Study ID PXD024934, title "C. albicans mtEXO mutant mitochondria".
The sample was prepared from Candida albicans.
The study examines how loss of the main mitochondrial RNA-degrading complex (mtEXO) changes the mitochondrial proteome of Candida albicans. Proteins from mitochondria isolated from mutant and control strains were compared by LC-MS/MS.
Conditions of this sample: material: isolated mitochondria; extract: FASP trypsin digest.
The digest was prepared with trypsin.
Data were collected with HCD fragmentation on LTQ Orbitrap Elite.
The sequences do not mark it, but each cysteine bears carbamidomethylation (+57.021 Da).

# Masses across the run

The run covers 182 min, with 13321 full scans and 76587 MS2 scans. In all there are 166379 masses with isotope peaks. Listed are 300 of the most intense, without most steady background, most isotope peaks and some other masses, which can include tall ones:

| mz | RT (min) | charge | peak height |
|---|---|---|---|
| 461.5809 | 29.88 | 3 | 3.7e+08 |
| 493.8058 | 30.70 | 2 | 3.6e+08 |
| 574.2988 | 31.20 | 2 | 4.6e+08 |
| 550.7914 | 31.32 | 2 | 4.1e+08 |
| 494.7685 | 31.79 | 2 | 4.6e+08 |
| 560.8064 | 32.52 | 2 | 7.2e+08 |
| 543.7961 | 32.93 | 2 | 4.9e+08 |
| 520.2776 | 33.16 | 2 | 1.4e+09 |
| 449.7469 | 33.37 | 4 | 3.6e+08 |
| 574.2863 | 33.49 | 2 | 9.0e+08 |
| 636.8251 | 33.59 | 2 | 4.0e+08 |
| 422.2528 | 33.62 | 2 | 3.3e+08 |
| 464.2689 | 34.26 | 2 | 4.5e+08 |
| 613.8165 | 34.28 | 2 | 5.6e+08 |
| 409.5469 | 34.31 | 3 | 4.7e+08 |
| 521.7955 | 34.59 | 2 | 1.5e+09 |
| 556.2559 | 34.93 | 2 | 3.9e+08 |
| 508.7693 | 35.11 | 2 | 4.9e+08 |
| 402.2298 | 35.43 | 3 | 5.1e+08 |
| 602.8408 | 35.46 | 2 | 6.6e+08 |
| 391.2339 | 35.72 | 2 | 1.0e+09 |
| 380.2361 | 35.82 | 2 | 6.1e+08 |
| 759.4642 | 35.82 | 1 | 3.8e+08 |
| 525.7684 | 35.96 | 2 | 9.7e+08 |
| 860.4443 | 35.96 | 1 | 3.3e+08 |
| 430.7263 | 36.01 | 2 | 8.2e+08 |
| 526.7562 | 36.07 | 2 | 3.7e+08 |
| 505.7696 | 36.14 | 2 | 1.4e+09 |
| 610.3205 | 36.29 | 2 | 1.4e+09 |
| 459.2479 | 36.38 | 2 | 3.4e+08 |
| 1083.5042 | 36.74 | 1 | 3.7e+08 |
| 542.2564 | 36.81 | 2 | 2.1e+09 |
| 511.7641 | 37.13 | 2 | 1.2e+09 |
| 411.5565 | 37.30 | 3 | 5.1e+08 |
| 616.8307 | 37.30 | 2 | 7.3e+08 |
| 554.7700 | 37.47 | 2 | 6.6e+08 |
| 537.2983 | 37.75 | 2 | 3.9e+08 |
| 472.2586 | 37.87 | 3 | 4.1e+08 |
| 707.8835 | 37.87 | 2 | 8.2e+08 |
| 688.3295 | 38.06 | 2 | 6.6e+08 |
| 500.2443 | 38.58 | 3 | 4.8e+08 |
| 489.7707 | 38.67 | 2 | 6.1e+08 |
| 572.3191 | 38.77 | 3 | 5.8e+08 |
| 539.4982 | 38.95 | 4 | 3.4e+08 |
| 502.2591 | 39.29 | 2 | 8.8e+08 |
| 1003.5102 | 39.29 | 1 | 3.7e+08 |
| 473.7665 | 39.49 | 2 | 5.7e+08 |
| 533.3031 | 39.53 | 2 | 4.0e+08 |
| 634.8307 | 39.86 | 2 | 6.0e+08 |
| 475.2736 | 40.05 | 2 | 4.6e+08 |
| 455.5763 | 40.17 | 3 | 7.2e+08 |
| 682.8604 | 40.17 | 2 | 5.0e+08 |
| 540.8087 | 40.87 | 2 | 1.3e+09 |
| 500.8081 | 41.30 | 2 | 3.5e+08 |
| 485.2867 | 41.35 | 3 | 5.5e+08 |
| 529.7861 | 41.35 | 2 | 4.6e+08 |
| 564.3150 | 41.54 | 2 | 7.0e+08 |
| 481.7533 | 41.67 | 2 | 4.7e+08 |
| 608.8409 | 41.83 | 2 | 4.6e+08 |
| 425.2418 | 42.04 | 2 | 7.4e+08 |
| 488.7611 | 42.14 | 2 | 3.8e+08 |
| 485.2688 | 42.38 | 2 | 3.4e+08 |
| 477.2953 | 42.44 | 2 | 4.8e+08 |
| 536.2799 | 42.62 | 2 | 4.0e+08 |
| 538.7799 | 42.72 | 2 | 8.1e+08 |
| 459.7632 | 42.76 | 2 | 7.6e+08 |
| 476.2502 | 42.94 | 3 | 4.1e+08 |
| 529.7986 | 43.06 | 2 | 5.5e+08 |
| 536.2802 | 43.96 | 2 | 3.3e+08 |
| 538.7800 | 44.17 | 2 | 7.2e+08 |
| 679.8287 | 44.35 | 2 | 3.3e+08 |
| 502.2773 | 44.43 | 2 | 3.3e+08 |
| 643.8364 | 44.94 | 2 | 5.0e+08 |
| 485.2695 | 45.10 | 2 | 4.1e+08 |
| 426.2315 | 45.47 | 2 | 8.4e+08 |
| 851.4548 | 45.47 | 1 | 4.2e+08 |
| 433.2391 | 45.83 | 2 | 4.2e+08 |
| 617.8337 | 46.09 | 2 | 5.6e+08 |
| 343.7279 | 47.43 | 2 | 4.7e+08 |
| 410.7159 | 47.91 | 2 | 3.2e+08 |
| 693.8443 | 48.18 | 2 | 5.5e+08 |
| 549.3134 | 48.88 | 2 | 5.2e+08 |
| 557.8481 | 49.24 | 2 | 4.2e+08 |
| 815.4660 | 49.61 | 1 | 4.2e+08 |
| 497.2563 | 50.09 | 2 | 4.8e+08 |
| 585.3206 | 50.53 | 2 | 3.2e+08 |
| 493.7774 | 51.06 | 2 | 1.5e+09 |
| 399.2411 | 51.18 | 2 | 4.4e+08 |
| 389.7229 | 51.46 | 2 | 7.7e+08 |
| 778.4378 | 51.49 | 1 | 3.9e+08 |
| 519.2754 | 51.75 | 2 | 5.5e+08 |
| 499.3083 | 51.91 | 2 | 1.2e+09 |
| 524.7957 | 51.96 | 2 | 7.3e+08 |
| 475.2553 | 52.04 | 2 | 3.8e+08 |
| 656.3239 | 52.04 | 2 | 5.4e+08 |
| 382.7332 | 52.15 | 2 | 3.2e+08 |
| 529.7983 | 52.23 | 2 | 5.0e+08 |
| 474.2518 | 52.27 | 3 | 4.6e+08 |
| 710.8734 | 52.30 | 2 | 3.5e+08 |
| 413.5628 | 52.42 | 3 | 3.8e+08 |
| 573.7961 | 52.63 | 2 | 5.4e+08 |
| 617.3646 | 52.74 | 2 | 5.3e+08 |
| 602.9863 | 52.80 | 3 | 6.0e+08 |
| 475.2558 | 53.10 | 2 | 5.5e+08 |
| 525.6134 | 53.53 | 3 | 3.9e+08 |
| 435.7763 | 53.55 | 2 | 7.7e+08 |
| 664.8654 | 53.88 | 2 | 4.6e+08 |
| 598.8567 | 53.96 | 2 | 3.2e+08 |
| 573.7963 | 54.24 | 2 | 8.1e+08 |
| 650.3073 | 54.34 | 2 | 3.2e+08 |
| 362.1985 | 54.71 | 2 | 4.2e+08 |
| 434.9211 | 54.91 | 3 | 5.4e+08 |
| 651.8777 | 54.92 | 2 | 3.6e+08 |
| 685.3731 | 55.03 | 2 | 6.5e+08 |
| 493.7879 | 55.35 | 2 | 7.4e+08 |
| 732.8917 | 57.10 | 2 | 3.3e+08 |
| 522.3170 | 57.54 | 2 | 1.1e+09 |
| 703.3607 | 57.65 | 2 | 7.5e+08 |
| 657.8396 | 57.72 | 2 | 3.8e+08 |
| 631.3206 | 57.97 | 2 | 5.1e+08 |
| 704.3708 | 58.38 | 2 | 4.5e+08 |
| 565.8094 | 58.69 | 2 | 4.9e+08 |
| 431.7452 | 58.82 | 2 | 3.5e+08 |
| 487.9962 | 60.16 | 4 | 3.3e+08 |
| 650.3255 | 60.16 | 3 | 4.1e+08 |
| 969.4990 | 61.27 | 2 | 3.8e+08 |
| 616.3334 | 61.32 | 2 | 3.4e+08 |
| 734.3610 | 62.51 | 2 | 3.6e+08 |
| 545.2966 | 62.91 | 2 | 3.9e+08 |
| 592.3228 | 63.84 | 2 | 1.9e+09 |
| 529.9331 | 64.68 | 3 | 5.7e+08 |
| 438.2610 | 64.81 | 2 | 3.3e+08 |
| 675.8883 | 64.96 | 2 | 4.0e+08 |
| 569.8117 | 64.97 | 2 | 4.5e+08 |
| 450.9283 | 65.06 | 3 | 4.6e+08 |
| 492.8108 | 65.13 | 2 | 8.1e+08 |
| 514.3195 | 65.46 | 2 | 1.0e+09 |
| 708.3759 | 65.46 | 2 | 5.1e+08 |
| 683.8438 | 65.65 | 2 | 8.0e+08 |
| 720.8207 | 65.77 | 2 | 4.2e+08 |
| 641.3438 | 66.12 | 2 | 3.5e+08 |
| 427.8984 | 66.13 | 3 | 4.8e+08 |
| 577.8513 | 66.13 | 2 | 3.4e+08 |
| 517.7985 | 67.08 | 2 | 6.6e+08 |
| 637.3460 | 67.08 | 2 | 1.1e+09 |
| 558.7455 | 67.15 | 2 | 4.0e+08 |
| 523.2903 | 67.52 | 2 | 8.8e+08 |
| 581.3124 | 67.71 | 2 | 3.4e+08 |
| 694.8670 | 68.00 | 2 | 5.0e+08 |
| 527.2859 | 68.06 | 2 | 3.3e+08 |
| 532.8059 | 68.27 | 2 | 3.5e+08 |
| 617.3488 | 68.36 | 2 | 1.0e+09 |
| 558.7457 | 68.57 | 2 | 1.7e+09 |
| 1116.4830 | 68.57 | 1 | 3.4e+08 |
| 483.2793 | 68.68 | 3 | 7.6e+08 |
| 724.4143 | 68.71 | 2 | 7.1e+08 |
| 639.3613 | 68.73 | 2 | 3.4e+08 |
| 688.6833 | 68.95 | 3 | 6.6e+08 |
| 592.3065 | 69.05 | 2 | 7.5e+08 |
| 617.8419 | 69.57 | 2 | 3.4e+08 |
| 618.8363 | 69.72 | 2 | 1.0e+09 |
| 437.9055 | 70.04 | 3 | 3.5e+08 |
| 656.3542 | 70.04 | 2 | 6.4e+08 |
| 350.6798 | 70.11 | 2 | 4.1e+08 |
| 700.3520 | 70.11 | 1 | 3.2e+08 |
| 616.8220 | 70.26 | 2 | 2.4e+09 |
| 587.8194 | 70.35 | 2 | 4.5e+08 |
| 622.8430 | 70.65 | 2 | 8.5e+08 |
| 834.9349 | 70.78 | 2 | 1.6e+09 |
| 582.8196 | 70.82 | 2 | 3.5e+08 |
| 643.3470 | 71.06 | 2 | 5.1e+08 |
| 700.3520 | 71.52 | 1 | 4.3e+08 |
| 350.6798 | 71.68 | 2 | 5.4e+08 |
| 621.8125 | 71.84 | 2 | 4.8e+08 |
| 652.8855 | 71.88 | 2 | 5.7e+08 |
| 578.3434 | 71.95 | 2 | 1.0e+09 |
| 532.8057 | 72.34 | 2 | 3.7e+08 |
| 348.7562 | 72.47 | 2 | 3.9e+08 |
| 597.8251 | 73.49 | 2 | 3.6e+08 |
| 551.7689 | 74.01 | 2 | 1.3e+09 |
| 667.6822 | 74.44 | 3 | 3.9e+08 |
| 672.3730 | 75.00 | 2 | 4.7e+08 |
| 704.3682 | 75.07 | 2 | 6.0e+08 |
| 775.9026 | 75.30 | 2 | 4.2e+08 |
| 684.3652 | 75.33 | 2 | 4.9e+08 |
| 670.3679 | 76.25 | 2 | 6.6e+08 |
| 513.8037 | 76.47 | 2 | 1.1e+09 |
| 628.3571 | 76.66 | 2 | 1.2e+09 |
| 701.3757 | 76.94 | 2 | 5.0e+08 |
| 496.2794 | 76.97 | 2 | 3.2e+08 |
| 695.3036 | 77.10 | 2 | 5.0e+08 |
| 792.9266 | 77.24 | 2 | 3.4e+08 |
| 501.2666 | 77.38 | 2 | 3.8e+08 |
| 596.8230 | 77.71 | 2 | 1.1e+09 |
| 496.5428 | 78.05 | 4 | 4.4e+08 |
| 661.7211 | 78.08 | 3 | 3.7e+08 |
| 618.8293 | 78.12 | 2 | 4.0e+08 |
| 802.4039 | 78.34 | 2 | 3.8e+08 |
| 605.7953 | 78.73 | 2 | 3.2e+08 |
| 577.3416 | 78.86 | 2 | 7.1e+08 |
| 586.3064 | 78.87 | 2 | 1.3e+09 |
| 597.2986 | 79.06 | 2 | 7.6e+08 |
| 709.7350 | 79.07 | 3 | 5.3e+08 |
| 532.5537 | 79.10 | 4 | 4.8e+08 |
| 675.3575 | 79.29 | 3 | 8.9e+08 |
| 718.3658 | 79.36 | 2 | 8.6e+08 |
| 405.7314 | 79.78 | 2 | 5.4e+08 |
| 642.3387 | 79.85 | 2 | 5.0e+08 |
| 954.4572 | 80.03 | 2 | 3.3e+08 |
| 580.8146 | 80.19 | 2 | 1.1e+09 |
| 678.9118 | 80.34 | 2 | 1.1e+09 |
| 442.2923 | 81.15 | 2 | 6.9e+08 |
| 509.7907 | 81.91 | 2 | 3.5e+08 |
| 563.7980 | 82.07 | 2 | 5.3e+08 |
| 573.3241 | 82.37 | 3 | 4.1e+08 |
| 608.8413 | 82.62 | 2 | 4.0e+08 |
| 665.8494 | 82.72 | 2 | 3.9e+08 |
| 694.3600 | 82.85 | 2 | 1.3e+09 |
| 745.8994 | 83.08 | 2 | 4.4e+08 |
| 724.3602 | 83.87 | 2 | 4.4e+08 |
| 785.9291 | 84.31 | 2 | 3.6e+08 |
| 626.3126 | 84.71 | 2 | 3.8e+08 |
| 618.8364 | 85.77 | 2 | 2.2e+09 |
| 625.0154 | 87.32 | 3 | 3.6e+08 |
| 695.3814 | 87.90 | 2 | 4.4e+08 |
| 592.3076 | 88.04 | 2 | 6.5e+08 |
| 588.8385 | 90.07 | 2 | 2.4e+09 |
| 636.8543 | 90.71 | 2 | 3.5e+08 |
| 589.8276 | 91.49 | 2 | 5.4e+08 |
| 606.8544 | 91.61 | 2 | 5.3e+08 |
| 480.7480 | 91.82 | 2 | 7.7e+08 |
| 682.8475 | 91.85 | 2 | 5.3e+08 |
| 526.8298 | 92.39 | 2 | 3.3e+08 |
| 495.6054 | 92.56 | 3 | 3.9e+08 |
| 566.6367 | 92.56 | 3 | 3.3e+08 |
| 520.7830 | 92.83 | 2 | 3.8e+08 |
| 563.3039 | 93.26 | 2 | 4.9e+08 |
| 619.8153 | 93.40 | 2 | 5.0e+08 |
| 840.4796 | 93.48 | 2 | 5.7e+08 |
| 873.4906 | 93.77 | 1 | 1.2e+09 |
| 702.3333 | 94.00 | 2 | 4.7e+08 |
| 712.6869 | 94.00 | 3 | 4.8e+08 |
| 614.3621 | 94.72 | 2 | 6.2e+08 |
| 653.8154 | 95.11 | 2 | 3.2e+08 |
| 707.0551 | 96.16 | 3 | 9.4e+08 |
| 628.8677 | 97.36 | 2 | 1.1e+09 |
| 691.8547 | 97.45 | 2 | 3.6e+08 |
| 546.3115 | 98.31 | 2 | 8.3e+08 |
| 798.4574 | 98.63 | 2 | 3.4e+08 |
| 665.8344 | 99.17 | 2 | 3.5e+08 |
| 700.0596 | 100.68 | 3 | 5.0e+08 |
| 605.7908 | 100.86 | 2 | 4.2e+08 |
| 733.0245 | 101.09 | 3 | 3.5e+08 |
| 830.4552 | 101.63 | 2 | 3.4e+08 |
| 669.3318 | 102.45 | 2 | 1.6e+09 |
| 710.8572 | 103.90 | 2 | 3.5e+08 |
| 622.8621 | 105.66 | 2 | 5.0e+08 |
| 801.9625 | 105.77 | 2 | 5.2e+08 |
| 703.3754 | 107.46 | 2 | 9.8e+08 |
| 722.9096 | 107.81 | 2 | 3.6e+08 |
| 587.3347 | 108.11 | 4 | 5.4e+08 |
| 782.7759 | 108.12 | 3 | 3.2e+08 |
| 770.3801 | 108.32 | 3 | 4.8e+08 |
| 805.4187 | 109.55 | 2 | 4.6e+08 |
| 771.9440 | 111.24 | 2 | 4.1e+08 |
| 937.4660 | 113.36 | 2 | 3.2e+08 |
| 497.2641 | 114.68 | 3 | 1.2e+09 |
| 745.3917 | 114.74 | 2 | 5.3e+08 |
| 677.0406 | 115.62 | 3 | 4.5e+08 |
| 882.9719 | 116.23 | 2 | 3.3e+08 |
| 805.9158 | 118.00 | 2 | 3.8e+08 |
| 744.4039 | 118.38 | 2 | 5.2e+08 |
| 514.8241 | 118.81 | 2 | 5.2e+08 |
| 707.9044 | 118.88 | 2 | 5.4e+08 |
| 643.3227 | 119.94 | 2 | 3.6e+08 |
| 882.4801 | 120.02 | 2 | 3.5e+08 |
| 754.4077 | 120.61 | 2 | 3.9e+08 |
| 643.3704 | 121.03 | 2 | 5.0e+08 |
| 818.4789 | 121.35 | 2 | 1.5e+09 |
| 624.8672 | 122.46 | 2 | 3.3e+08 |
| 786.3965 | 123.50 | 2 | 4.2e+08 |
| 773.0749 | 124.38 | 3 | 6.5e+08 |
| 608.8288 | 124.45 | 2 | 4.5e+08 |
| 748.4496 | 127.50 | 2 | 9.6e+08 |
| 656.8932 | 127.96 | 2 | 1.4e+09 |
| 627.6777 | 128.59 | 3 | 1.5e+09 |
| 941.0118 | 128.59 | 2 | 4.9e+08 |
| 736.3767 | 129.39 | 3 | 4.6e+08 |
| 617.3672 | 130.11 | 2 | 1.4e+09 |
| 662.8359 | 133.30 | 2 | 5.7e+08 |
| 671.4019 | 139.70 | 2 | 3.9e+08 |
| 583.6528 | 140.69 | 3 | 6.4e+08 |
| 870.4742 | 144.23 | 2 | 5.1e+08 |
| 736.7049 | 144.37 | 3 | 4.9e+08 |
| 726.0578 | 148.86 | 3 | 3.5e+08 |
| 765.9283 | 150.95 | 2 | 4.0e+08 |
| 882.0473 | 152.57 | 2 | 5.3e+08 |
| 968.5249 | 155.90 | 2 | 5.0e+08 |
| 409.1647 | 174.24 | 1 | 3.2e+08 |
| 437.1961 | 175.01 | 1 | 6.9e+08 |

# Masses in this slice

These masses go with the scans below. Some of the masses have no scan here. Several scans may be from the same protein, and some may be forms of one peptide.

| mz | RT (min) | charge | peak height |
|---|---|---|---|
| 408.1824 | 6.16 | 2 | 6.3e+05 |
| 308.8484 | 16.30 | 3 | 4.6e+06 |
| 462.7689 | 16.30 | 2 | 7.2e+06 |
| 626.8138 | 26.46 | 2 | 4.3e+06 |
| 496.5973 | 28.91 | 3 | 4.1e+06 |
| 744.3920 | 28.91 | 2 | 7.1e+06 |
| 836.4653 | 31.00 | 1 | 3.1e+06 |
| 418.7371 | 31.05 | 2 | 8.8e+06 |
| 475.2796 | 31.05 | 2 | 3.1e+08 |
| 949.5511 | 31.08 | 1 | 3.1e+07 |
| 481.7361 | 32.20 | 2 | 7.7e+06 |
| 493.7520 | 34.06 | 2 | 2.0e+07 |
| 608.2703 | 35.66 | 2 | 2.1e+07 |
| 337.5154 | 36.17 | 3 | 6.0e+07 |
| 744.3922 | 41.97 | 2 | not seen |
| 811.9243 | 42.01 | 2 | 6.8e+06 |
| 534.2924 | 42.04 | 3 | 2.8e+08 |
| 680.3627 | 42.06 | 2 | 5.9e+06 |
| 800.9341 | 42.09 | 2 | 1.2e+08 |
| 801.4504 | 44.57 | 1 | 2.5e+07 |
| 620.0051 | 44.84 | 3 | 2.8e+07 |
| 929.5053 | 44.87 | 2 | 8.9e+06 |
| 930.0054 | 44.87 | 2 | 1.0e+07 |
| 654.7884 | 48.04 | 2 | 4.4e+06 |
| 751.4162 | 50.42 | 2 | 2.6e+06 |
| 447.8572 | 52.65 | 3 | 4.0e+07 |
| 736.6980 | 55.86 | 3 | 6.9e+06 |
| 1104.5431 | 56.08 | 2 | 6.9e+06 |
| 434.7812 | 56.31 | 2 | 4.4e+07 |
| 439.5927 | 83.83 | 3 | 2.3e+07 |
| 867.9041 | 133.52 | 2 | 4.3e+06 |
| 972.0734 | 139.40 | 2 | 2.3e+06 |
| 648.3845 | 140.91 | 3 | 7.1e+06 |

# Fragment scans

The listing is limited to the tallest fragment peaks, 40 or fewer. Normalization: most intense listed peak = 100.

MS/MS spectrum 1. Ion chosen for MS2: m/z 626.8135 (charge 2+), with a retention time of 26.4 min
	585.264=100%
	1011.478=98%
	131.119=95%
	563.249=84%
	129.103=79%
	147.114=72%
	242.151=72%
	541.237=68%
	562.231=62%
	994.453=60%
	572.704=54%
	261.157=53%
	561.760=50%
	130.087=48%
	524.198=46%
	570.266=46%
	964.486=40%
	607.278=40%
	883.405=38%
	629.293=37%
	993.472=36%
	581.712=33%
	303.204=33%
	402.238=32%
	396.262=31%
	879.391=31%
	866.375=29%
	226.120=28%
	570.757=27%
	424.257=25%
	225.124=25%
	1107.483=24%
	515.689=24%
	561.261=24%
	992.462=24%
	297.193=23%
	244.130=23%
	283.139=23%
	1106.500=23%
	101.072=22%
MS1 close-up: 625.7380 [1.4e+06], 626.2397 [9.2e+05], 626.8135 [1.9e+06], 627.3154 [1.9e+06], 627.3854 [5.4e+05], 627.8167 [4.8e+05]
Annotated peaks: y1+ 147.11, y2+ 261.16, y7+ 883.41, y8+ 1011.48, y9++ 570.27, b2+ 242.15, b7+ 879.39, b8+ 992.46, b9+ 1106.50, y1-H2O+ 129.10, y1-NH3+ 130.09, y2-NH3+ 244.13, y7-NH3+ 866.38, y8-H2O+ 993.47, y8-NH3+ 994.45, y9-H2O++ 561.26, y9-NH3++ 561.76, b2-NH3+ 225.12, Imm-Q 101.07
Best candidate: LQQQEETINK with a sodium ion in place of a proton (+21.982 Da); the site is not settled, 90%

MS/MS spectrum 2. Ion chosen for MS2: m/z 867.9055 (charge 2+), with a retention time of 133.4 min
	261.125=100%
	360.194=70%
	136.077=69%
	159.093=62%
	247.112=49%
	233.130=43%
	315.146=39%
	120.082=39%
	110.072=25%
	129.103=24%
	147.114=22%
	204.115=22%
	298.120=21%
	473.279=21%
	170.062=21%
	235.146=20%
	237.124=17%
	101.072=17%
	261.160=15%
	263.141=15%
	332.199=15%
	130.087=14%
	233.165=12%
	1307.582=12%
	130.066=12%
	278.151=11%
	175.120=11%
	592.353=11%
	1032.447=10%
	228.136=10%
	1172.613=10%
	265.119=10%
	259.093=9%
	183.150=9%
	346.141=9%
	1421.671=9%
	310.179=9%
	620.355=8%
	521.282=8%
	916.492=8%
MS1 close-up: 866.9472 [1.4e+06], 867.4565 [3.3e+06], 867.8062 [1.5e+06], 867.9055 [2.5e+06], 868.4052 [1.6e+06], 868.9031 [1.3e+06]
Annotated peaks: y1+ 147.11, y2+ 310.18, y8+ 1032.45, y10+ 1307.58, b2+ 315.15, y1-H2O+ 129.10, y1-NH3+ 130.09, b2-NH3+ 298.12, Imm-Q 101.07, Imm-F 120.08, Imm-Y 136.08, Imm-W 159.09
Best candidate: WQIFQWNSGYDYK, 90%

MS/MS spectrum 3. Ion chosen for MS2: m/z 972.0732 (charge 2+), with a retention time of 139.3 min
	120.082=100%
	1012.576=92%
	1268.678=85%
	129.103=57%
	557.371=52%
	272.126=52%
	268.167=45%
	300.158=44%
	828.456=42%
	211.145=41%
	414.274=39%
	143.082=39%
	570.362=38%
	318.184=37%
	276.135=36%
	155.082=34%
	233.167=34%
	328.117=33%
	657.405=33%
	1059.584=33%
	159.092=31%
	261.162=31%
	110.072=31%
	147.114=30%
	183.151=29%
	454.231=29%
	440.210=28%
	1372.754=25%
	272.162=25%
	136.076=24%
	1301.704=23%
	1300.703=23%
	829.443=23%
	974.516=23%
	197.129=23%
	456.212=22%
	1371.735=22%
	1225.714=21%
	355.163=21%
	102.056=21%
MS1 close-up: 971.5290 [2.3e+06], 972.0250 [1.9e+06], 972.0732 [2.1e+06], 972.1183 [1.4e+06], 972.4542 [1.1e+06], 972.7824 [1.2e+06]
Annotated peaks: y1+ 147.11, y5+ 557.37, y9+ 1012.58, b2+ 261.16, b3+ 318.18, y1-H2O+ 129.10, a2+ 233.17, int GLT 272.16, int PQTE 456.21, Imm-E 102.06, Imm-F 120.08
Best candidate: FLGLTSVLVPQTEPVITK as its M+1 isotope, 80%; or other, 20%

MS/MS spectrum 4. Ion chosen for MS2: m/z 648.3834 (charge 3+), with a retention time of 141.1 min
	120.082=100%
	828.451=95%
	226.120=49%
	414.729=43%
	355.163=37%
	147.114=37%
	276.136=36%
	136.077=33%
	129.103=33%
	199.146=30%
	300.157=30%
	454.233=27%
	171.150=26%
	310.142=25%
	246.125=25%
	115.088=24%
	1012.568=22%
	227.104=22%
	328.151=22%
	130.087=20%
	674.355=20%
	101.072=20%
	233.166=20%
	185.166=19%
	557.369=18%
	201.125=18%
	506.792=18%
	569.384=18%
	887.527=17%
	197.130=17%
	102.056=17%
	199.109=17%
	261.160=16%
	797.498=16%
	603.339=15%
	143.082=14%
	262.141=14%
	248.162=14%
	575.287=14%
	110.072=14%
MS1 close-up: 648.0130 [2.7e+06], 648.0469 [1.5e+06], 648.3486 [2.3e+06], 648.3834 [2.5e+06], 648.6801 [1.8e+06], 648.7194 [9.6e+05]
Annotated peaks: y1+ 147.11, y2+ 248.16, y5+ 557.37, y9+ 1012.57, y9++ 506.79, b2+ 261.16, y1-H2O+ 129.10, y1-NH3+ 130.09, a2+ 233.17, int TEP-H2O 310.14, int TEP 328.15, Imm-Q 101.07, Imm-E 102.06, Imm-F 120.08
Best candidate: FLGLTSVLVPQTEPVITK as its M+1 isotope, 85%; or other, 15%

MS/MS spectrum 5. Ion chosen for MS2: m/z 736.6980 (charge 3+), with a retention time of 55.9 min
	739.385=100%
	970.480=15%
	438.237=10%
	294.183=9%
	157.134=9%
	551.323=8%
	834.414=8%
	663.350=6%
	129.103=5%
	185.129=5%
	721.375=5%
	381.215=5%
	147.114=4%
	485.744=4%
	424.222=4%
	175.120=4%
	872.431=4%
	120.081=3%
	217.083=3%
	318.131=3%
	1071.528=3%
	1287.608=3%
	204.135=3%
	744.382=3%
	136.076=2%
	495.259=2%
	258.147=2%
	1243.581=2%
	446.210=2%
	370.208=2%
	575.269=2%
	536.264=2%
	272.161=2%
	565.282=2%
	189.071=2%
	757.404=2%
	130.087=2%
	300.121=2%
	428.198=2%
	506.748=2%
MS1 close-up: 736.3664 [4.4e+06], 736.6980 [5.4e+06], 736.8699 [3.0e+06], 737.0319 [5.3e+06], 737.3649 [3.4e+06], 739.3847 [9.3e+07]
Annotated peaks: y1+ 147.11, y2+ 204.14, y4+ 424.22, y5+ 495.26, y7+ 663.35, y9+ 834.41, b7+ 757.40, b8+ 872.43, y1-H2O+ 129.10, y1-NH3+ 130.09, b10-H2O++ 506.75, b13-H2O+ 1243.58, int DT 217.08, int SIG 258.15, Imm-Y 136.08
Best candidate: RPAPYTADTGGSSIGNPAAGYGK, 90%

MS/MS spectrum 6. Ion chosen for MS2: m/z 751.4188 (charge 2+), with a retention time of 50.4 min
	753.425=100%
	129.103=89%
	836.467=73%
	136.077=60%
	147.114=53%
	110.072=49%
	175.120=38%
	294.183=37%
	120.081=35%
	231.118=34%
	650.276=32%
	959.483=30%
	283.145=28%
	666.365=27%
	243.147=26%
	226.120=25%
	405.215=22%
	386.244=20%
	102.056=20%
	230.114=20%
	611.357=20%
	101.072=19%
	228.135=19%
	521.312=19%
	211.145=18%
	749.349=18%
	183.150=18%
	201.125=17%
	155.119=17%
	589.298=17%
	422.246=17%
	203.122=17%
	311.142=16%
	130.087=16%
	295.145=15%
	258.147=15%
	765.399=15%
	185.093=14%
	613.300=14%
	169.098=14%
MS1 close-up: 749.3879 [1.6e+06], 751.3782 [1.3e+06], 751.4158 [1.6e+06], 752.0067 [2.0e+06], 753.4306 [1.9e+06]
Annotated peaks: y1+ 147.11, y4+ 386.24, y7+ 611.36, y9+ 836.47, b2+ 311.14, b5+ 666.37, y1-H2O+ 129.10, y1-NH3+ 130.09, y2-NH3+ 201.13, a2+ 283.15, int GPA 226.12, Imm-Q 101.07, Imm-F 120.08, Imm-Y 136.08
Best candidate: FYNKLPQGPAPAAK, 90%

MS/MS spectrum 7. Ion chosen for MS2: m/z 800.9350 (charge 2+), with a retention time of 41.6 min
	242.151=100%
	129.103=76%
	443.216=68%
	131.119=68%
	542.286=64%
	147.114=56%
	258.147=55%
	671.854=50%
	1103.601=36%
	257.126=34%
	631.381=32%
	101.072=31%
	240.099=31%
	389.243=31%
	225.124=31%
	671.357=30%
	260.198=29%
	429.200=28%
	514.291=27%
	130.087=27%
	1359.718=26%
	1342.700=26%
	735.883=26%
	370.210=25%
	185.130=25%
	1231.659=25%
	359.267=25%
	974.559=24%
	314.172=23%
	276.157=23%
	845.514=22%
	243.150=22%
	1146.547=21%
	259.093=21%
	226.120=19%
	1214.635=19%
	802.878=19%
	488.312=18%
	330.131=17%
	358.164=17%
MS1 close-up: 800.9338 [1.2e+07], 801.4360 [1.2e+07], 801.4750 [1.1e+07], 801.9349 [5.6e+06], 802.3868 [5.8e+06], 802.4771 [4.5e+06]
Relative to scan 1, the neutral mass is about 348.24 Da heavier. Shared peaks include that scan's b2+ and y1+. Shifted by that mass: that scan's y7+ to 1231.66 (y10+ here), y8+ to 1359.72 (y11+ here).
Annotated peaks: y1+ 147.11, y2+ 276.16, y3+ 389.24, y5+ 631.38, y7+ 845.51, y8+ 974.56, y9+ 1103.60, y10+ 1231.66, y11+ 1359.72, b2+ 242.15, b3+ 370.21, y1-H2O+ 129.10, y1-NH3+ 130.09, y2-H2O+ 258.15, y10-NH3+ 1214.64, y11-NH3+ 1342.70, y11-H2O++ 671.36, y11-NH3++ 671.85, y12-NH3++ 735.88, b2-NH3+ 225.12, int QQ 257.13, int EE 259.09, Imm-Q 101.07
Best candidate: LQQQEETINKLEK, 99%

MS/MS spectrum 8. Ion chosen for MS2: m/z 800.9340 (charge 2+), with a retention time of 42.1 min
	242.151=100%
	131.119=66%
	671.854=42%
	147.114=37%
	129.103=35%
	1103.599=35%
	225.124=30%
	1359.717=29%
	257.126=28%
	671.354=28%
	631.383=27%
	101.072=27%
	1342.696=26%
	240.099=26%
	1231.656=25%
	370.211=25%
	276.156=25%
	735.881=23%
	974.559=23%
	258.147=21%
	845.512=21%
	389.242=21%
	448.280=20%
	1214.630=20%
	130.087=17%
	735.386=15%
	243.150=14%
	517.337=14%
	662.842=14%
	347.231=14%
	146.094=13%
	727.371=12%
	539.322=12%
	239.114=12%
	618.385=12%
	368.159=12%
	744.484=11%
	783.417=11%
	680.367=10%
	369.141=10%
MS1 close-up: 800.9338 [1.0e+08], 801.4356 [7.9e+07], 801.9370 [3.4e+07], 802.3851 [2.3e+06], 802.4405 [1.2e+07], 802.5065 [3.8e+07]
The same precursor as scan 7. The peaks in common include scan 7's y2+, y3+, y5+, y7+, y8+, y9+, y10+ and y11+.
Annotated peaks: y1+ 147.11, y2+ 276.16, y3+ 389.24, y4+ 517.34, y5+ 631.38, y7+ 845.51, y8+ 974.56, y9+ 1103.60, y10+ 1231.66, y11+ 1359.72, y11++ 680.37, b2+ 242.15, b3+ 370.21, y1-H2O+ 129.10, y1-NH3+ 130.09, y2-H2O+ 258.15, y10-NH3+ 1214.63, y11-NH3+ 1342.70, y11-H2O++ 671.35, y11-NH3++ 671.85, y12-H2O++ 735.39, y12-NH3++ 735.88, b2-NH3+ 225.12, int QQ 257.13, Imm-Q 101.07
Best candidate: LQQQEETINKLEK, 99%

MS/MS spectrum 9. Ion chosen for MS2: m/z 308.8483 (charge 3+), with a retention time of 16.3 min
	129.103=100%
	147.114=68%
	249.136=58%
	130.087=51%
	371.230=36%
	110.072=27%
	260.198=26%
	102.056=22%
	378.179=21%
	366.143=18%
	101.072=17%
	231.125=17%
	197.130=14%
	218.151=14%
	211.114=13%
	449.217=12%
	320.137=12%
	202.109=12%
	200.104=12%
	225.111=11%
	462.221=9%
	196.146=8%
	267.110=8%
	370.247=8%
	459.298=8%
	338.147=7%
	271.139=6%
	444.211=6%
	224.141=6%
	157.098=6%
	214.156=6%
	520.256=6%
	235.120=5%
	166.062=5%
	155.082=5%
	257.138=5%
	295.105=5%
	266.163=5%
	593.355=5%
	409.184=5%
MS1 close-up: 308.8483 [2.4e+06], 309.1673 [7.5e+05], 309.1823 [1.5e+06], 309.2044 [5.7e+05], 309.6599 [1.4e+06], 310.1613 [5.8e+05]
Annotated peaks: y1+ 147.11, y2+ 260.20, y4+ 459.30, b2+ 266.16, y1-H2O+ 129.10, y1-NH3+ 130.09, y3-H2O+ 370.25, y3-NH3+ 371.23, b2-NH3+ 249.14, b3-NH3+ 378.18, b4-NH3+ 449.22, b4-NH3++ 225.11, b5-NH3+ 520.26, int AQ 200.10, int HE 267.11, int AAQ 271.14, int HEA-H2O 320.14, int HEA 338.15, int HEAA 409.18, Imm-Q 101.07, Imm-E 102.06, Imm-H 110.07
Best candidate: KHEAAQLK, 99%

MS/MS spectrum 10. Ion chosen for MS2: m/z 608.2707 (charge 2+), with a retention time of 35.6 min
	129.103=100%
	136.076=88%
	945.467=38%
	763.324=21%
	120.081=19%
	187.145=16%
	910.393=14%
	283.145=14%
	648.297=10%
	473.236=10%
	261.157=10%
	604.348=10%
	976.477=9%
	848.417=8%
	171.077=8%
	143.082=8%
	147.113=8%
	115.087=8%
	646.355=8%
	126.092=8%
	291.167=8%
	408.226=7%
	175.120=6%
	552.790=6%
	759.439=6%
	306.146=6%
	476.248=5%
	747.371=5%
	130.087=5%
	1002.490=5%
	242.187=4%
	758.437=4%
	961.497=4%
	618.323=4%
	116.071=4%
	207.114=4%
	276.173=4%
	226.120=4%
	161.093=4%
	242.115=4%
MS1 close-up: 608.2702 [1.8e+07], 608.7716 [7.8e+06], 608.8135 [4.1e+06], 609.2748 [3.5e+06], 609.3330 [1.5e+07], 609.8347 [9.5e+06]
Annotated peaks: y1+ 147.11, y3+ 291.17, y5+ 476.25, y7+ 648.30, y8+ 763.32, y9+ 910.39, b2+ 143.08, b3+ 306.15, y1-H2O+ 129.10, y1-NH3+ 130.09, a2+ 115.09, Imm-F 120.08, Imm-Y 136.08
Best candidate: AAYFDGDNASGK, 99%

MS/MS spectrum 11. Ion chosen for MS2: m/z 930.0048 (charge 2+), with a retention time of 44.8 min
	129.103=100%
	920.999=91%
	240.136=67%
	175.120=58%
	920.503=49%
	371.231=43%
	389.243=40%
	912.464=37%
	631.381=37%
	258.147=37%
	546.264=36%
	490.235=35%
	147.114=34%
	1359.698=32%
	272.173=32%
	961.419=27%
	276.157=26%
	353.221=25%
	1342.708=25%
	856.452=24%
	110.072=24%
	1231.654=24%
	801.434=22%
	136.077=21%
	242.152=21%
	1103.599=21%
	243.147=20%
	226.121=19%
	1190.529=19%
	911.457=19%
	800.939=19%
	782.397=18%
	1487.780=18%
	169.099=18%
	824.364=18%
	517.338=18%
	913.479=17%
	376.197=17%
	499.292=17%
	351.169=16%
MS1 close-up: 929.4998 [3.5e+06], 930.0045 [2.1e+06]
Annotated peaks: y1+ 147.11, y2+ 276.16, y3+ 389.24, y4+ 517.34, y5+ 631.38, y9+ 1103.60, y10+ 1231.65, y12+ 1487.78, y13++ 800.94, b2+ 258.15, b3+ 371.23, b4+ 499.29, b14++ 856.45, y1-H2O+ 129.10, b2-H2O+ 240.14, b3-H2O+ 353.22, parent-H2O++ 920.50, parent-NH3++ 921.00, int LQ 242.15, int NK 243.15, y13++ isotope 801.43
Best candidate: EKLQQQEETINKLEK as its M+1 isotope, 99%

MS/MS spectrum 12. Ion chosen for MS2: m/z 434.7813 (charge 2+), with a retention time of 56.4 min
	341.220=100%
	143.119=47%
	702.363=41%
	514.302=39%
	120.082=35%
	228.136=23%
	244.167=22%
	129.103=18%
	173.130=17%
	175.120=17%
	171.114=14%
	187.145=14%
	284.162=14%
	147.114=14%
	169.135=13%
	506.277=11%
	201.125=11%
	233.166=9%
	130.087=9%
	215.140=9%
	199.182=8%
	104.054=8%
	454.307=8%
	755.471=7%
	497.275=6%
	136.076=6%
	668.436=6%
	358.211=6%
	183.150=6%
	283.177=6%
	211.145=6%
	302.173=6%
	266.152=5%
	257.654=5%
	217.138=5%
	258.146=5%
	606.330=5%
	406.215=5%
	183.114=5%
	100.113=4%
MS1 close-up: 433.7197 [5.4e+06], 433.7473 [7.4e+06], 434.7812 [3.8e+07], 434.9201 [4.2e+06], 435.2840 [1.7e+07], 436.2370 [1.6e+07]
Annotated peaks: y1+ 147.11, y2+ 244.17, y3+ 341.22, y4+ 454.31, y6+ 668.44, y7+ 755.47, b2+ 201.13, b3+ 302.17, y1-H2O+ 129.10, y1-NH3+ 130.09, b2-H2O+ 183.11, b3-H2O+ 284.16, a2+ 173.13
Best candidate: LSTLIPPK, 99%

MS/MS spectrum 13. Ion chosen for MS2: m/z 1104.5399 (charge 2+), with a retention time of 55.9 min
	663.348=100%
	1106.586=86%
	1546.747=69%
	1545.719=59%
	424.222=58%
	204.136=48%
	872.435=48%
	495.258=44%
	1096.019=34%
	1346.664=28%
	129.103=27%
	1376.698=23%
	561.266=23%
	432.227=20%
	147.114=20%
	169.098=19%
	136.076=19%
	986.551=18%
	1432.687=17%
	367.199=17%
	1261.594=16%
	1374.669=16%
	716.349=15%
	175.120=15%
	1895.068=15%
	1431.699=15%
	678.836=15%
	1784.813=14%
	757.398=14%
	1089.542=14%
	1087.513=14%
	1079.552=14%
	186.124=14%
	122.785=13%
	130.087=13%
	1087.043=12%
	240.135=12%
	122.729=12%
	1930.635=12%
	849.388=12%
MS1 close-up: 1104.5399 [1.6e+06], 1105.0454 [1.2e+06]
The same neutral mass as scan 5, at another charge and at about the same time. Recurring here: scan 5's b7+, b8+, y1+, y2+, y4+, y5+ and y7+.
Annotated peaks: y1+ 147.11, y2+ 204.14, y3+ 367.20, y4+ 424.22, y5+ 495.26, y7+ 663.35, b7+ 757.40, b8+ 872.44, b11+ 1087.51, b13+ 1261.59, b14+ 1374.67, b15+ 1431.70, b15++ 716.35, b16+ 1545.72, y1-H2O+ 129.10, y1-NH3+ 130.09, y2-H2O+ 186.12, b14-H2O++ 678.84, parent-NH3++ 1096.02, int PA 169.10, int PAA 240.14, Imm-Y 136.08
Best candidate: RPAPYTADTGGSSIGNPAAGYGK, 99%

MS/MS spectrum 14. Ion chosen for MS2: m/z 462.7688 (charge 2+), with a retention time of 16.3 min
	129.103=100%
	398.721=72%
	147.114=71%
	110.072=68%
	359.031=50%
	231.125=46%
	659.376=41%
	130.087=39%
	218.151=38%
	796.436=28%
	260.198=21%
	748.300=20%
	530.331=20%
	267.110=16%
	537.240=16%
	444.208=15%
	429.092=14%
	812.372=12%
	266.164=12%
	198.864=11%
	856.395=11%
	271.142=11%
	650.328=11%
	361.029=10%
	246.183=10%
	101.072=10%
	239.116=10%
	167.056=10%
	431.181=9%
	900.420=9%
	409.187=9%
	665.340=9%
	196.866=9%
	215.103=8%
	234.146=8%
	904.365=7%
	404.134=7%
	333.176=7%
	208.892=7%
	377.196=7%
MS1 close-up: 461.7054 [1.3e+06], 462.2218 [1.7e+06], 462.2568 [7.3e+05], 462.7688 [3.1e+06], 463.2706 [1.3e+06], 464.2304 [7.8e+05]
The same neutral mass as scan 9, at another charge and at about the same time. The peaks in common include scan 9's b2+, y1+ and y2+.
Annotated peaks: y1+ 147.11, y2+ 260.20, y5+ 530.33, y6+ 659.38, y7+ 796.44, y7++ 398.72, b2+ 266.16, b6+ 665.34, b6++ 333.18, y1-H2O+ 129.10, y1-NH3+ 130.09, b3-H2O+ 377.20, int HE-CO 239.12, int HE 267.11, int AAQ 271.14, int HEAA 409.19, Imm-Q 101.07, Imm-H 110.07
Best candidate: KHEAAQLK, 99%

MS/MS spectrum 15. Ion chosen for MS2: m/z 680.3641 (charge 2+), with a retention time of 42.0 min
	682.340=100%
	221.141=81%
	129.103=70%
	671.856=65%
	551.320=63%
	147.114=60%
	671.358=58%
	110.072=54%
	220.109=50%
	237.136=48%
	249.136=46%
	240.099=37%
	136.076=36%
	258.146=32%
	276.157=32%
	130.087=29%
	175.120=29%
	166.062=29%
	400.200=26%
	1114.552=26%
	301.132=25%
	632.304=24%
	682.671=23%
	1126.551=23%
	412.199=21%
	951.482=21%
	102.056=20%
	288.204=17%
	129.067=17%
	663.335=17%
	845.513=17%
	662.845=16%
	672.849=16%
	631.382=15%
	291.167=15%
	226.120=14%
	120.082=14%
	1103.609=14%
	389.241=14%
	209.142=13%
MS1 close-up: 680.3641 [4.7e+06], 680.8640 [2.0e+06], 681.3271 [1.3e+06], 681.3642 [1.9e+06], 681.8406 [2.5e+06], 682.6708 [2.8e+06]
Compared with scan 8, the neutral mass is about 241.14 Da lighter. The two peak together, so the shorter may have broken off the longer in the ion source. Recurring here: that scan's y1+, y2+, y3+, y5+, y7+ and y9+.
Annotated peaks: y1+ 147.11, y2+ 276.16, y3+ 389.24, y5+ 631.38, y7+ 845.51, y9+ 1103.61, y1-H2O+ 129.10, y1-NH3+ 130.09, y2-H2O+ 258.15, b2-NH3+ 240.10, parent-H2O++ 671.36, parent-NH3++ 671.86, Imm-E 102.06
Best candidate: QQEETINKLEK, 99%

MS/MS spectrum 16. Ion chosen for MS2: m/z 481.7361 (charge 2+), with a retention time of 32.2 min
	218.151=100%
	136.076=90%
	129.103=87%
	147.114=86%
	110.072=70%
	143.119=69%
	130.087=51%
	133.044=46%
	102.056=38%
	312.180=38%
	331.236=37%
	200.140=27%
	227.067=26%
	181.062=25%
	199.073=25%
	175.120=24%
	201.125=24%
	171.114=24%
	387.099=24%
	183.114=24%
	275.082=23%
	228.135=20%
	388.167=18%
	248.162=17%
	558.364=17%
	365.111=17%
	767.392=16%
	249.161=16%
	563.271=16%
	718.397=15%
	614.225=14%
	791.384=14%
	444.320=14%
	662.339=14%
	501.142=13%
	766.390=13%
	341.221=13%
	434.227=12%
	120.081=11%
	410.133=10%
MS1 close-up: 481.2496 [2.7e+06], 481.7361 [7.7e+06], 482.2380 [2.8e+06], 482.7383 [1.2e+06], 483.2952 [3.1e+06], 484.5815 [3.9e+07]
Annotated peaks: y1+ 147.11, y2+ 218.15, y3+ 331.24, y4+ 444.32, y5+ 558.36, y6+ 718.40, y1-H2O+ 129.10, y1-NH3+ 130.09, y2-H2O+ 200.14, y2-NH3+ 201.13, b2-H2O+ 227.07, b3-H2O+ 387.10, b4-H2O+ 501.14, b5-H2O+ 614.23, a1+ 102.06, int NII 341.22, int CNI 388.17, Imm-C(cam) 133.04
Best candidate: EDCNIIAK, 99%

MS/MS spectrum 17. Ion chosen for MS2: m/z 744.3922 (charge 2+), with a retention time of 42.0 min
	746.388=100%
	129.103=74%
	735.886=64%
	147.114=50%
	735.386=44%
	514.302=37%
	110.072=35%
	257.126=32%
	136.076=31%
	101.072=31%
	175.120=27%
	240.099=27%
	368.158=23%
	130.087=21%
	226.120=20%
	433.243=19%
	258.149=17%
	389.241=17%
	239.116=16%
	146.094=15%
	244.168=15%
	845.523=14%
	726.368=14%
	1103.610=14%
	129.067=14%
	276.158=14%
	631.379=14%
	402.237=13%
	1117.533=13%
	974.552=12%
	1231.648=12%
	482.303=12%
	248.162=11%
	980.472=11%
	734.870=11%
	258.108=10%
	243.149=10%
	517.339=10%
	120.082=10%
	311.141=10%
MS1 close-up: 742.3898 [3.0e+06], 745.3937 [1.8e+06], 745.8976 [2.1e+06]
Against scan 8, the neutral mass is about 113.08 Da lighter. Shared peaks include scan 8's y2+, y3+, y4+, y5+, y7+, y8+, y9+ and y10+. Shifted by that mass: scan 8's b3+ to 257.13 (b2+ here).
Annotated peaks: y1+ 147.11, y2+ 276.16, y3+ 389.24, y4+ 517.34, y5+ 631.38, y7+ 845.52, y8+ 974.55, y9+ 1103.61, y10+ 1231.65, b2+ 257.13, y1-H2O+ 129.10, y1-NH3+ 130.09, y2-H2O+ 258.15, b2-H2O+ 239.12, b2-NH3+ 240.10, b3-NH3+ 368.16, a1+ 101.07, parent-H2O++ 735.39, parent-NH3++ 735.89, int QE 258.11
Best candidate: QQQEETINKLEK, 99%

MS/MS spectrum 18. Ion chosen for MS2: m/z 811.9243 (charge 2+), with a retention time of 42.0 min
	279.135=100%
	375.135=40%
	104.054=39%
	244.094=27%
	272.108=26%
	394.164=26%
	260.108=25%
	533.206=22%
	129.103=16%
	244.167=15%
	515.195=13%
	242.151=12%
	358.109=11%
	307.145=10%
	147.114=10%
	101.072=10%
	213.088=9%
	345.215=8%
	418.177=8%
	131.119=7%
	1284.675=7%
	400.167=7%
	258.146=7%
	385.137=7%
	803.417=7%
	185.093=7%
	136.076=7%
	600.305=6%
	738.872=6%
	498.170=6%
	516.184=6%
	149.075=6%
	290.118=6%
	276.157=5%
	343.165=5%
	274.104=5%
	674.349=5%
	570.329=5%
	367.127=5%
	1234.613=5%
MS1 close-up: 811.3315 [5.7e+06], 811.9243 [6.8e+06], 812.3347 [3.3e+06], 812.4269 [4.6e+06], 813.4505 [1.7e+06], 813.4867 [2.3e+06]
Annotated peaks: y1+ 147.11, y2+ 276.16, b2+ 242.15, b10+ 1234.61, b11++ 674.35, b12++ 738.87, y1-H2O+ 129.10, y2-H2O+ 258.15, parent-NH3++ 803.42, Imm-Q 101.07
Best candidate: LQQQEETINKLEK, carrying a sodium ion in place of a proton (+21.982 Da) at an undetermined site, 40%; or other, 60%

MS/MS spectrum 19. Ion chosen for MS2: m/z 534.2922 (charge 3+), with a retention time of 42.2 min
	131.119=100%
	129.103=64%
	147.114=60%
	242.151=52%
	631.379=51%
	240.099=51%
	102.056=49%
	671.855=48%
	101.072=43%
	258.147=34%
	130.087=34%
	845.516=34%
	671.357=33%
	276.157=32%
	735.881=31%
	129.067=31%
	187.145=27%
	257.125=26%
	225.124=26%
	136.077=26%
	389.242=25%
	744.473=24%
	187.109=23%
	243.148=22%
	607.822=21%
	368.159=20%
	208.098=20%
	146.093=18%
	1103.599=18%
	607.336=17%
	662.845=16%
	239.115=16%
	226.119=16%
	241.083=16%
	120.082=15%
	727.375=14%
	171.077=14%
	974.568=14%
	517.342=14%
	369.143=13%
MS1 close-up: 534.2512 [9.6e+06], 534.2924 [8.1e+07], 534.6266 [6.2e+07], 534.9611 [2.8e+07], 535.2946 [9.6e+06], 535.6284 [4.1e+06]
The same neutral mass as scan 7, at another charge. Recurring here: scan 7's b2+, y1+, y2+, y3+, y5+, y7+, y8+ and y9+.
Annotated peaks: y1+ 147.11, y2+ 276.16, y3+ 389.24, y4+ 517.34, y5+ 631.38, y6+ 744.47, y7+ 845.52, y8+ 974.57, y9+ 1103.60, b2+ 242.15, y1-H2O+ 129.10, y1-NH3+ 130.09, y2-H2O+ 258.15, y10-H2O++ 607.34, y10-NH3++ 607.82, y11-H2O++ 671.36, y11-NH3++ 671.86, y12-NH3++ 735.88, b2-NH3+ 225.12, int NK 243.15, int QQ 257.13, Imm-Q 101.07, Imm-E 102.06
Best candidate: LQQQEETINKLEK, 99%

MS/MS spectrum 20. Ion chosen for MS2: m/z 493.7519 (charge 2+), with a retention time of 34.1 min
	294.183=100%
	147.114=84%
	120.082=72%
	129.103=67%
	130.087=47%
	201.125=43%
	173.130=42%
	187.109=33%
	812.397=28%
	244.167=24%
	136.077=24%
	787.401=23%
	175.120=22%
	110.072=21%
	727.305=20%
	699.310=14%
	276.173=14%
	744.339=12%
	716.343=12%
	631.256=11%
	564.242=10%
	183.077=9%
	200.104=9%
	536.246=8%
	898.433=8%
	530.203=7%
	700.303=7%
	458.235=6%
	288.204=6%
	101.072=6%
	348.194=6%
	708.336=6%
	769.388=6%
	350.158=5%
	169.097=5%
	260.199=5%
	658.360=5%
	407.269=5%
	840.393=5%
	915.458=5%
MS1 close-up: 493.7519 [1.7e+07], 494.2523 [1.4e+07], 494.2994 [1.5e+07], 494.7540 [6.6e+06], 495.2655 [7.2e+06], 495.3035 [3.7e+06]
Annotated peaks: y1+ 147.11, y2+ 260.20, y6+ 787.40, y7+ 915.46, y7++ 458.24, b2+ 200.10, b5+ 564.24, b6+ 727.31, b7+ 840.39, y1-H2O+ 129.10, y1-NH3+ 130.09, y6-H2O+ 769.39, y7-NH3+ 898.43, b2-NH3+ 183.08, a5+ 536.25, a6+ 699.31, a7+ 812.40, Imm-Q 101.07, Imm-Y 136.08
Best candidate: AQENVYIK with a sodium ion in place of a proton (+21.982 Da); the site is not settled, 90%

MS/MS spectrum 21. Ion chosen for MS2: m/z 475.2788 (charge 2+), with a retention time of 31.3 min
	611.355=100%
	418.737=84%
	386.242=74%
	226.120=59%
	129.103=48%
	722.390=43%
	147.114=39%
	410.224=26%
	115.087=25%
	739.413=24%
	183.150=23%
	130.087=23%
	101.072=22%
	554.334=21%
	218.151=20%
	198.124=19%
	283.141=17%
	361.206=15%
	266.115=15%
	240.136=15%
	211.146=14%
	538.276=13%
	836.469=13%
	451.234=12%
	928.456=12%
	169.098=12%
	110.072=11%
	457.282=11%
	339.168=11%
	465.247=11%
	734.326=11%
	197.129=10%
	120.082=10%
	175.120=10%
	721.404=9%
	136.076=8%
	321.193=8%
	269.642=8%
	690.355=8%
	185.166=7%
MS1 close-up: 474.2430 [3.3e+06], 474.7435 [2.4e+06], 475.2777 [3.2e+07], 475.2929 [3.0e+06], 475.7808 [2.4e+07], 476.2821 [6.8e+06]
Relative to scan 6, this peptide measures about 552.28 Da lighter. Recurring here: scan 6's y1+, y4+, y7+ and y9+.
Annotated peaks: y1+ 147.11, y2+ 218.15, y4+ 386.24, y5+ 457.28, y6+ 554.33, y7+ 611.36, y8+ 739.41, y9+ 836.47, y9++ 418.74, b2+ 211.15, y1-H2O+ 129.10, y1-NH3+ 130.09, y8-NH3+ 722.39, y9-NH3++ 410.22, b3-H2O+ 321.19, a2+ 183.15, int PA 169.10, int PQ-CO 198.12, int PQ 226.12, int APA 240.14, int PQG 283.14, int PQGPA 451.23, Imm-Q 101.07
Best candidate: LPQGPAPAAK, 99%

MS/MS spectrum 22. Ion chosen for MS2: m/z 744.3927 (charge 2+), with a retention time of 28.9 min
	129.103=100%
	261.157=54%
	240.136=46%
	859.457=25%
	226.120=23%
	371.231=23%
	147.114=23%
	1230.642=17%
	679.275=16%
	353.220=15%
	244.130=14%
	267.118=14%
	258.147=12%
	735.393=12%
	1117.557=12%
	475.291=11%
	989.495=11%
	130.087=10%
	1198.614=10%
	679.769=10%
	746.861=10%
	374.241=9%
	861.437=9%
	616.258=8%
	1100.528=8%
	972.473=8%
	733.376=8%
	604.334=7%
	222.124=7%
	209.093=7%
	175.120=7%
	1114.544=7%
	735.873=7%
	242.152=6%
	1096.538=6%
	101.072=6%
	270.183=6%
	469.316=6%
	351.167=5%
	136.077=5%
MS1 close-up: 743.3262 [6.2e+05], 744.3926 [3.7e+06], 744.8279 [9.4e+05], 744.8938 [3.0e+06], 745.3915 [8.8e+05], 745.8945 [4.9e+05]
Compared with scan 1, this peptide measures about 235.16 Da heavier. Shared peaks include that scan's y1+ and y2+. Shifted by that mass: scan 1's b7+ to 1114.54 (b9+ here).
Annotated peaks: y1+ 147.11, y2+ 261.16, y3+ 374.24, y4+ 475.29, y5+ 604.33, y6+ 733.38, y7+ 861.44, y8+ 989.50, y9+ 1117.56, y10+ 1230.64, b2+ 258.15, b3+ 371.23, b9+ 1114.54, y1-H2O+ 129.10, y1-NH3+ 130.09, y2-NH3+ 244.13, y8-NH3+ 972.47, y9-NH3+ 1100.53, b2-H2O+ 240.14, b3-H2O+ 353.22, b9-H2O+ 1096.54, parent-H2O++ 735.39, parent-NH3++ 735.87, int LQ 242.15, Imm-Q 101.07
Best candidate: EKLQQQEETINK, 99%

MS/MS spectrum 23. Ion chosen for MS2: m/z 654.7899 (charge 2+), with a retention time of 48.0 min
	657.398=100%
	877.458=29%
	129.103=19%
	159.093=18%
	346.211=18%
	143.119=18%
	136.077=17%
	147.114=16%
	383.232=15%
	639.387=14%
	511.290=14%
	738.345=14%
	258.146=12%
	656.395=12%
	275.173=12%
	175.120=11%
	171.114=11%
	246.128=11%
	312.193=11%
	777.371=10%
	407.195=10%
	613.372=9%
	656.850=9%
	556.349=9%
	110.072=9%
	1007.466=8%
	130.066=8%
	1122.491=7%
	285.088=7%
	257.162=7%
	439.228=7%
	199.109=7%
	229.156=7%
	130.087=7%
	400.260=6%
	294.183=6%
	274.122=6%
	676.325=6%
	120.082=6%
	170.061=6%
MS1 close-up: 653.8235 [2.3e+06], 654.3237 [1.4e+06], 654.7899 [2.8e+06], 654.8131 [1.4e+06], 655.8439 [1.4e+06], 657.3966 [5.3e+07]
Annotated peaks: y1+ 175.12, y6+ 676.33, y7+ 777.37, y9+ 1007.47, y10+ 1122.49, a2+ 274.12, Imm-W 159.09
Best candidate: WDTETCNGGLR, 90%

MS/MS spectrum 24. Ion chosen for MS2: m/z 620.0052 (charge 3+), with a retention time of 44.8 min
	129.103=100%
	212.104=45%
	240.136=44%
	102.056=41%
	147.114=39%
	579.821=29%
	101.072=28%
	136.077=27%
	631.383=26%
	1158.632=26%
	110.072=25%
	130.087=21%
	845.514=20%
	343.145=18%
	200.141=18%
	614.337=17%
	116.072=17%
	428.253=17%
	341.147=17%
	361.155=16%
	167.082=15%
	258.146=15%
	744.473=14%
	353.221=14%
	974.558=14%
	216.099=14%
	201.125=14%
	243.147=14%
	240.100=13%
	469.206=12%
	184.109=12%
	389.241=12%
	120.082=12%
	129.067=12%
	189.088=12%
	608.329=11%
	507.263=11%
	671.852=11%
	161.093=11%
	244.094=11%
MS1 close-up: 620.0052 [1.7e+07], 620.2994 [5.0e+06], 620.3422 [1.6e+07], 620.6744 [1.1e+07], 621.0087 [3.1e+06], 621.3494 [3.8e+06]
Compared with scan 7, this peptide measures about 257.14 Da heavier. The peaks in common include scan 7's y1+, y3+, y5+, y7+ and y8+.
Annotated peaks: y1+ 147.11, y3+ 389.24, y5+ 631.38, y7+ 845.51, y8+ 974.56, b2+ 258.15, y1-H2O+ 129.10, y1-NH3+ 130.09, y11-NH3++ 671.85, b2-H2O+ 240.14, b3-H2O+ 353.22, a1+ 102.06, Imm-Q 101.07
Best candidate: EKLQQQEETINKLEK, 99%

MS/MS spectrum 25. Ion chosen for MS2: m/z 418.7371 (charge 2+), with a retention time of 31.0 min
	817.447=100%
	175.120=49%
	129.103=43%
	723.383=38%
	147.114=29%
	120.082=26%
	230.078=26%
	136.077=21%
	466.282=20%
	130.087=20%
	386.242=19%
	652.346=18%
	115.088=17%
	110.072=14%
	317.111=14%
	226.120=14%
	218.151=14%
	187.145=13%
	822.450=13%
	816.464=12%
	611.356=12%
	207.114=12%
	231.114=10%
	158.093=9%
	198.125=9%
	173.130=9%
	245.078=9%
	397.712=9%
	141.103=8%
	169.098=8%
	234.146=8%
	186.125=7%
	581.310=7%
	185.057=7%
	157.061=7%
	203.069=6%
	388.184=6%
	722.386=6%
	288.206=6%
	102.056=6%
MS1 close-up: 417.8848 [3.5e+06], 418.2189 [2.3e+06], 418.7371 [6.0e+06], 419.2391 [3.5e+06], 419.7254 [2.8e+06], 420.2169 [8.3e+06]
Relative to scan 21, this peptide measures about 113.08 Da lighter. The two peak together, so the shorter may have broken off the longer in the ion source. The peaks in common include that scan's y1+, y2+, y4+ and y7+.
Annotated peaks: y1+ 147.11, y2+ 218.15, y4+ 386.24, y7+ 611.36, b2+ 226.12, y1-H2O+ 129.10, y1-NH3+ 130.09, y8-NH3+ 722.39, a2+ 198.13
Best candidate: PQGPAPAAK, 99%

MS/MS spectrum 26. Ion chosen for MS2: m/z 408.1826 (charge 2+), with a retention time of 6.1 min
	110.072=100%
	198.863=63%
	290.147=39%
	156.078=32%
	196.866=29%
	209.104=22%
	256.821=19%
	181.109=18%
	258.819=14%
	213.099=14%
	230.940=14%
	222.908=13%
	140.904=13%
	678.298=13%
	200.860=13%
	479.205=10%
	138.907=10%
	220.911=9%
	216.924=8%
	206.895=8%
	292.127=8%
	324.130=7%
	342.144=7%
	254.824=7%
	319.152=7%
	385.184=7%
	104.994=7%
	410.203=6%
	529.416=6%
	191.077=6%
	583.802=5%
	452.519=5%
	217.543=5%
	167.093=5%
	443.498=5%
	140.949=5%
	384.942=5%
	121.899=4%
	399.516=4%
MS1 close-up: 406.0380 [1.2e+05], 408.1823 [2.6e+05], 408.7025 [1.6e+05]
Annotated peaks: y1+ 156.08, y2+ 213.10, y3+ 342.14, y4+ 479.21, y6+ 678.30, b2+ 209.10, y3-H2O+ 324.13, b3-H2O+ 319.15, a2+ 181.11, Imm-H 110.07
Best candidate: HAQHEGH, 99%

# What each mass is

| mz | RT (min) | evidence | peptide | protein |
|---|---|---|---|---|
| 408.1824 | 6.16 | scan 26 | HAQHEGH | ATP17 |
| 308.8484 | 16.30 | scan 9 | KHEAAQLK | ATPase inhibitor, mitochondrial (A0A1D8PD97) |
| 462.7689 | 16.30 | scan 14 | KHEAAQLK | ATPase inhibitor, mitochondrial (A0A1D8PD97) |
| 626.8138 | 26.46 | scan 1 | LQQQEETINK plus a sodium ion in place of a proton (+21.982 Da), site not determined | ATPase inhibitor, mitochondrial (A0A1D8PD97) |
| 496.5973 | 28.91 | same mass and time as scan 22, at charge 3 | EKLQQQEETINK | ATPase inhibitor, mitochondrial (A0A1D8PD97) |
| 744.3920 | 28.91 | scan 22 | EKLQQQEETINK | ATPase inhibitor, mitochondrial (A0A1D8PD97) |
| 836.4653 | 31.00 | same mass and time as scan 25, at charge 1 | PQGPAPAAK | ATP17 |
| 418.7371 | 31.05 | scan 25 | PQGPAPAAK | ATP17 |
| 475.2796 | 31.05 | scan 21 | LPQGPAPAAK | ATP17 |
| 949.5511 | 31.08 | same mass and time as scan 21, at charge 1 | LPQGPAPAAK | ATP17 |
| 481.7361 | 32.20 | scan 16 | EDCNIIAK | DCW1 |
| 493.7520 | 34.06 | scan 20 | AQENVYIK and a sodium ion in place of a proton (+21.982 Da), position not fixed by the fragments | ATPase inhibitor, mitochondrial (A0A1D8PD97) |
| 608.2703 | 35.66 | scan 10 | AAYFDGDNASGK | ATP17 |
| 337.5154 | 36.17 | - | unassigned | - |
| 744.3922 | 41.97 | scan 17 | QQQEETINKLEK | ATPase inhibitor, mitochondrial (A0A1D8PD97) |
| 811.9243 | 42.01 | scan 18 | LQQQEETINKLEK, carrying a sodium ion in place of a proton (+21.982 Da) at an undetermined site (only a guess) | ATPase inhibitor, mitochondrial (A0A1D8PD97), if the peptide is right |
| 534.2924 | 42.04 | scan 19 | LQQQEETINKLEK | ATPase inhibitor, mitochondrial (A0A1D8PD97) |
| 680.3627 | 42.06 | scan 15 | QQEETINKLEK | ATPase inhibitor, mitochondrial (A0A1D8PD97) |
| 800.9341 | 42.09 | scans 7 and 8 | LQQQEETINKLEK | ATPase inhibitor, mitochondrial (A0A1D8PD97) |
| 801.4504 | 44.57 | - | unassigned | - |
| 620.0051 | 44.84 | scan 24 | EKLQQQEETINKLEK | ATPase inhibitor, mitochondrial (A0A1D8PD97) |
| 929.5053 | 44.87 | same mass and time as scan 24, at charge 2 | EKLQQQEETINKLEK | ATPase inhibitor, mitochondrial (A0A1D8PD97) |
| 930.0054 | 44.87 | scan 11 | EKLQQQEETINKLEK as its M+1 isotope | ATPase inhibitor, mitochondrial (A0A1D8PD97) |
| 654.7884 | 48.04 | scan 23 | WDTETCNGGLR | DCW1 |
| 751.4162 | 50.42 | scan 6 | FYNKLPQGPAPAAK | ATP17 |
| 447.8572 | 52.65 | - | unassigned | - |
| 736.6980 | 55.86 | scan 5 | RPAPYTADTGGSSIGNPAAGYGK | DCW1 |
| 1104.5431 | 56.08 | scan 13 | RPAPYTADTGGSSIGNPAAGYGK | DCW1 |
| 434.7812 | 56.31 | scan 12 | LSTLIPPK | ATP17 |
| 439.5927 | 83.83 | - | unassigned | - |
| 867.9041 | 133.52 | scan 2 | WQIFQWNSGYDYK | DCW1 |
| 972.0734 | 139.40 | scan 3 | FLGLTSVLVPQTEPVITK as its M+1 isotope (uncertain) | DCW1, if the peptide is right |
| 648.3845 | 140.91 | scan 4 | FLGLTSVLVPQTEPVITK as its M+1 isotope | DCW1 |

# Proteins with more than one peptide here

- Scans 1, 7, 8, 9, 11, 14, 15, 17, 19, 20, 22 and 24: 8 peptides of ATPase inhibitor, mitochondrial (CAALFM_C104360CA, A0A1D8PD97). These scans cover residues 41-56 and 60-74 of its 83 residues. Scan 18 may belong here too.
- Scans 2, 4, 5, 13, 16 and 23: 5 peptides of Mannan endo-1,6-alpha-mannosidase DCW1 (DCW1, Q5AD78). These scans cover residues 31-38, 156-179, 318-335 and 392-414 of its 452 residues. Scan 3 may belong here too.
- Scans 6, 10, 12, 21, 25 and 26: 6 peptides of F1F0 ATP synthase subunit f (ATP17, A0A1D8PRM5). These scans cover residues 9-16, 38-51, 62-73 and 96-102 of its 102 residues.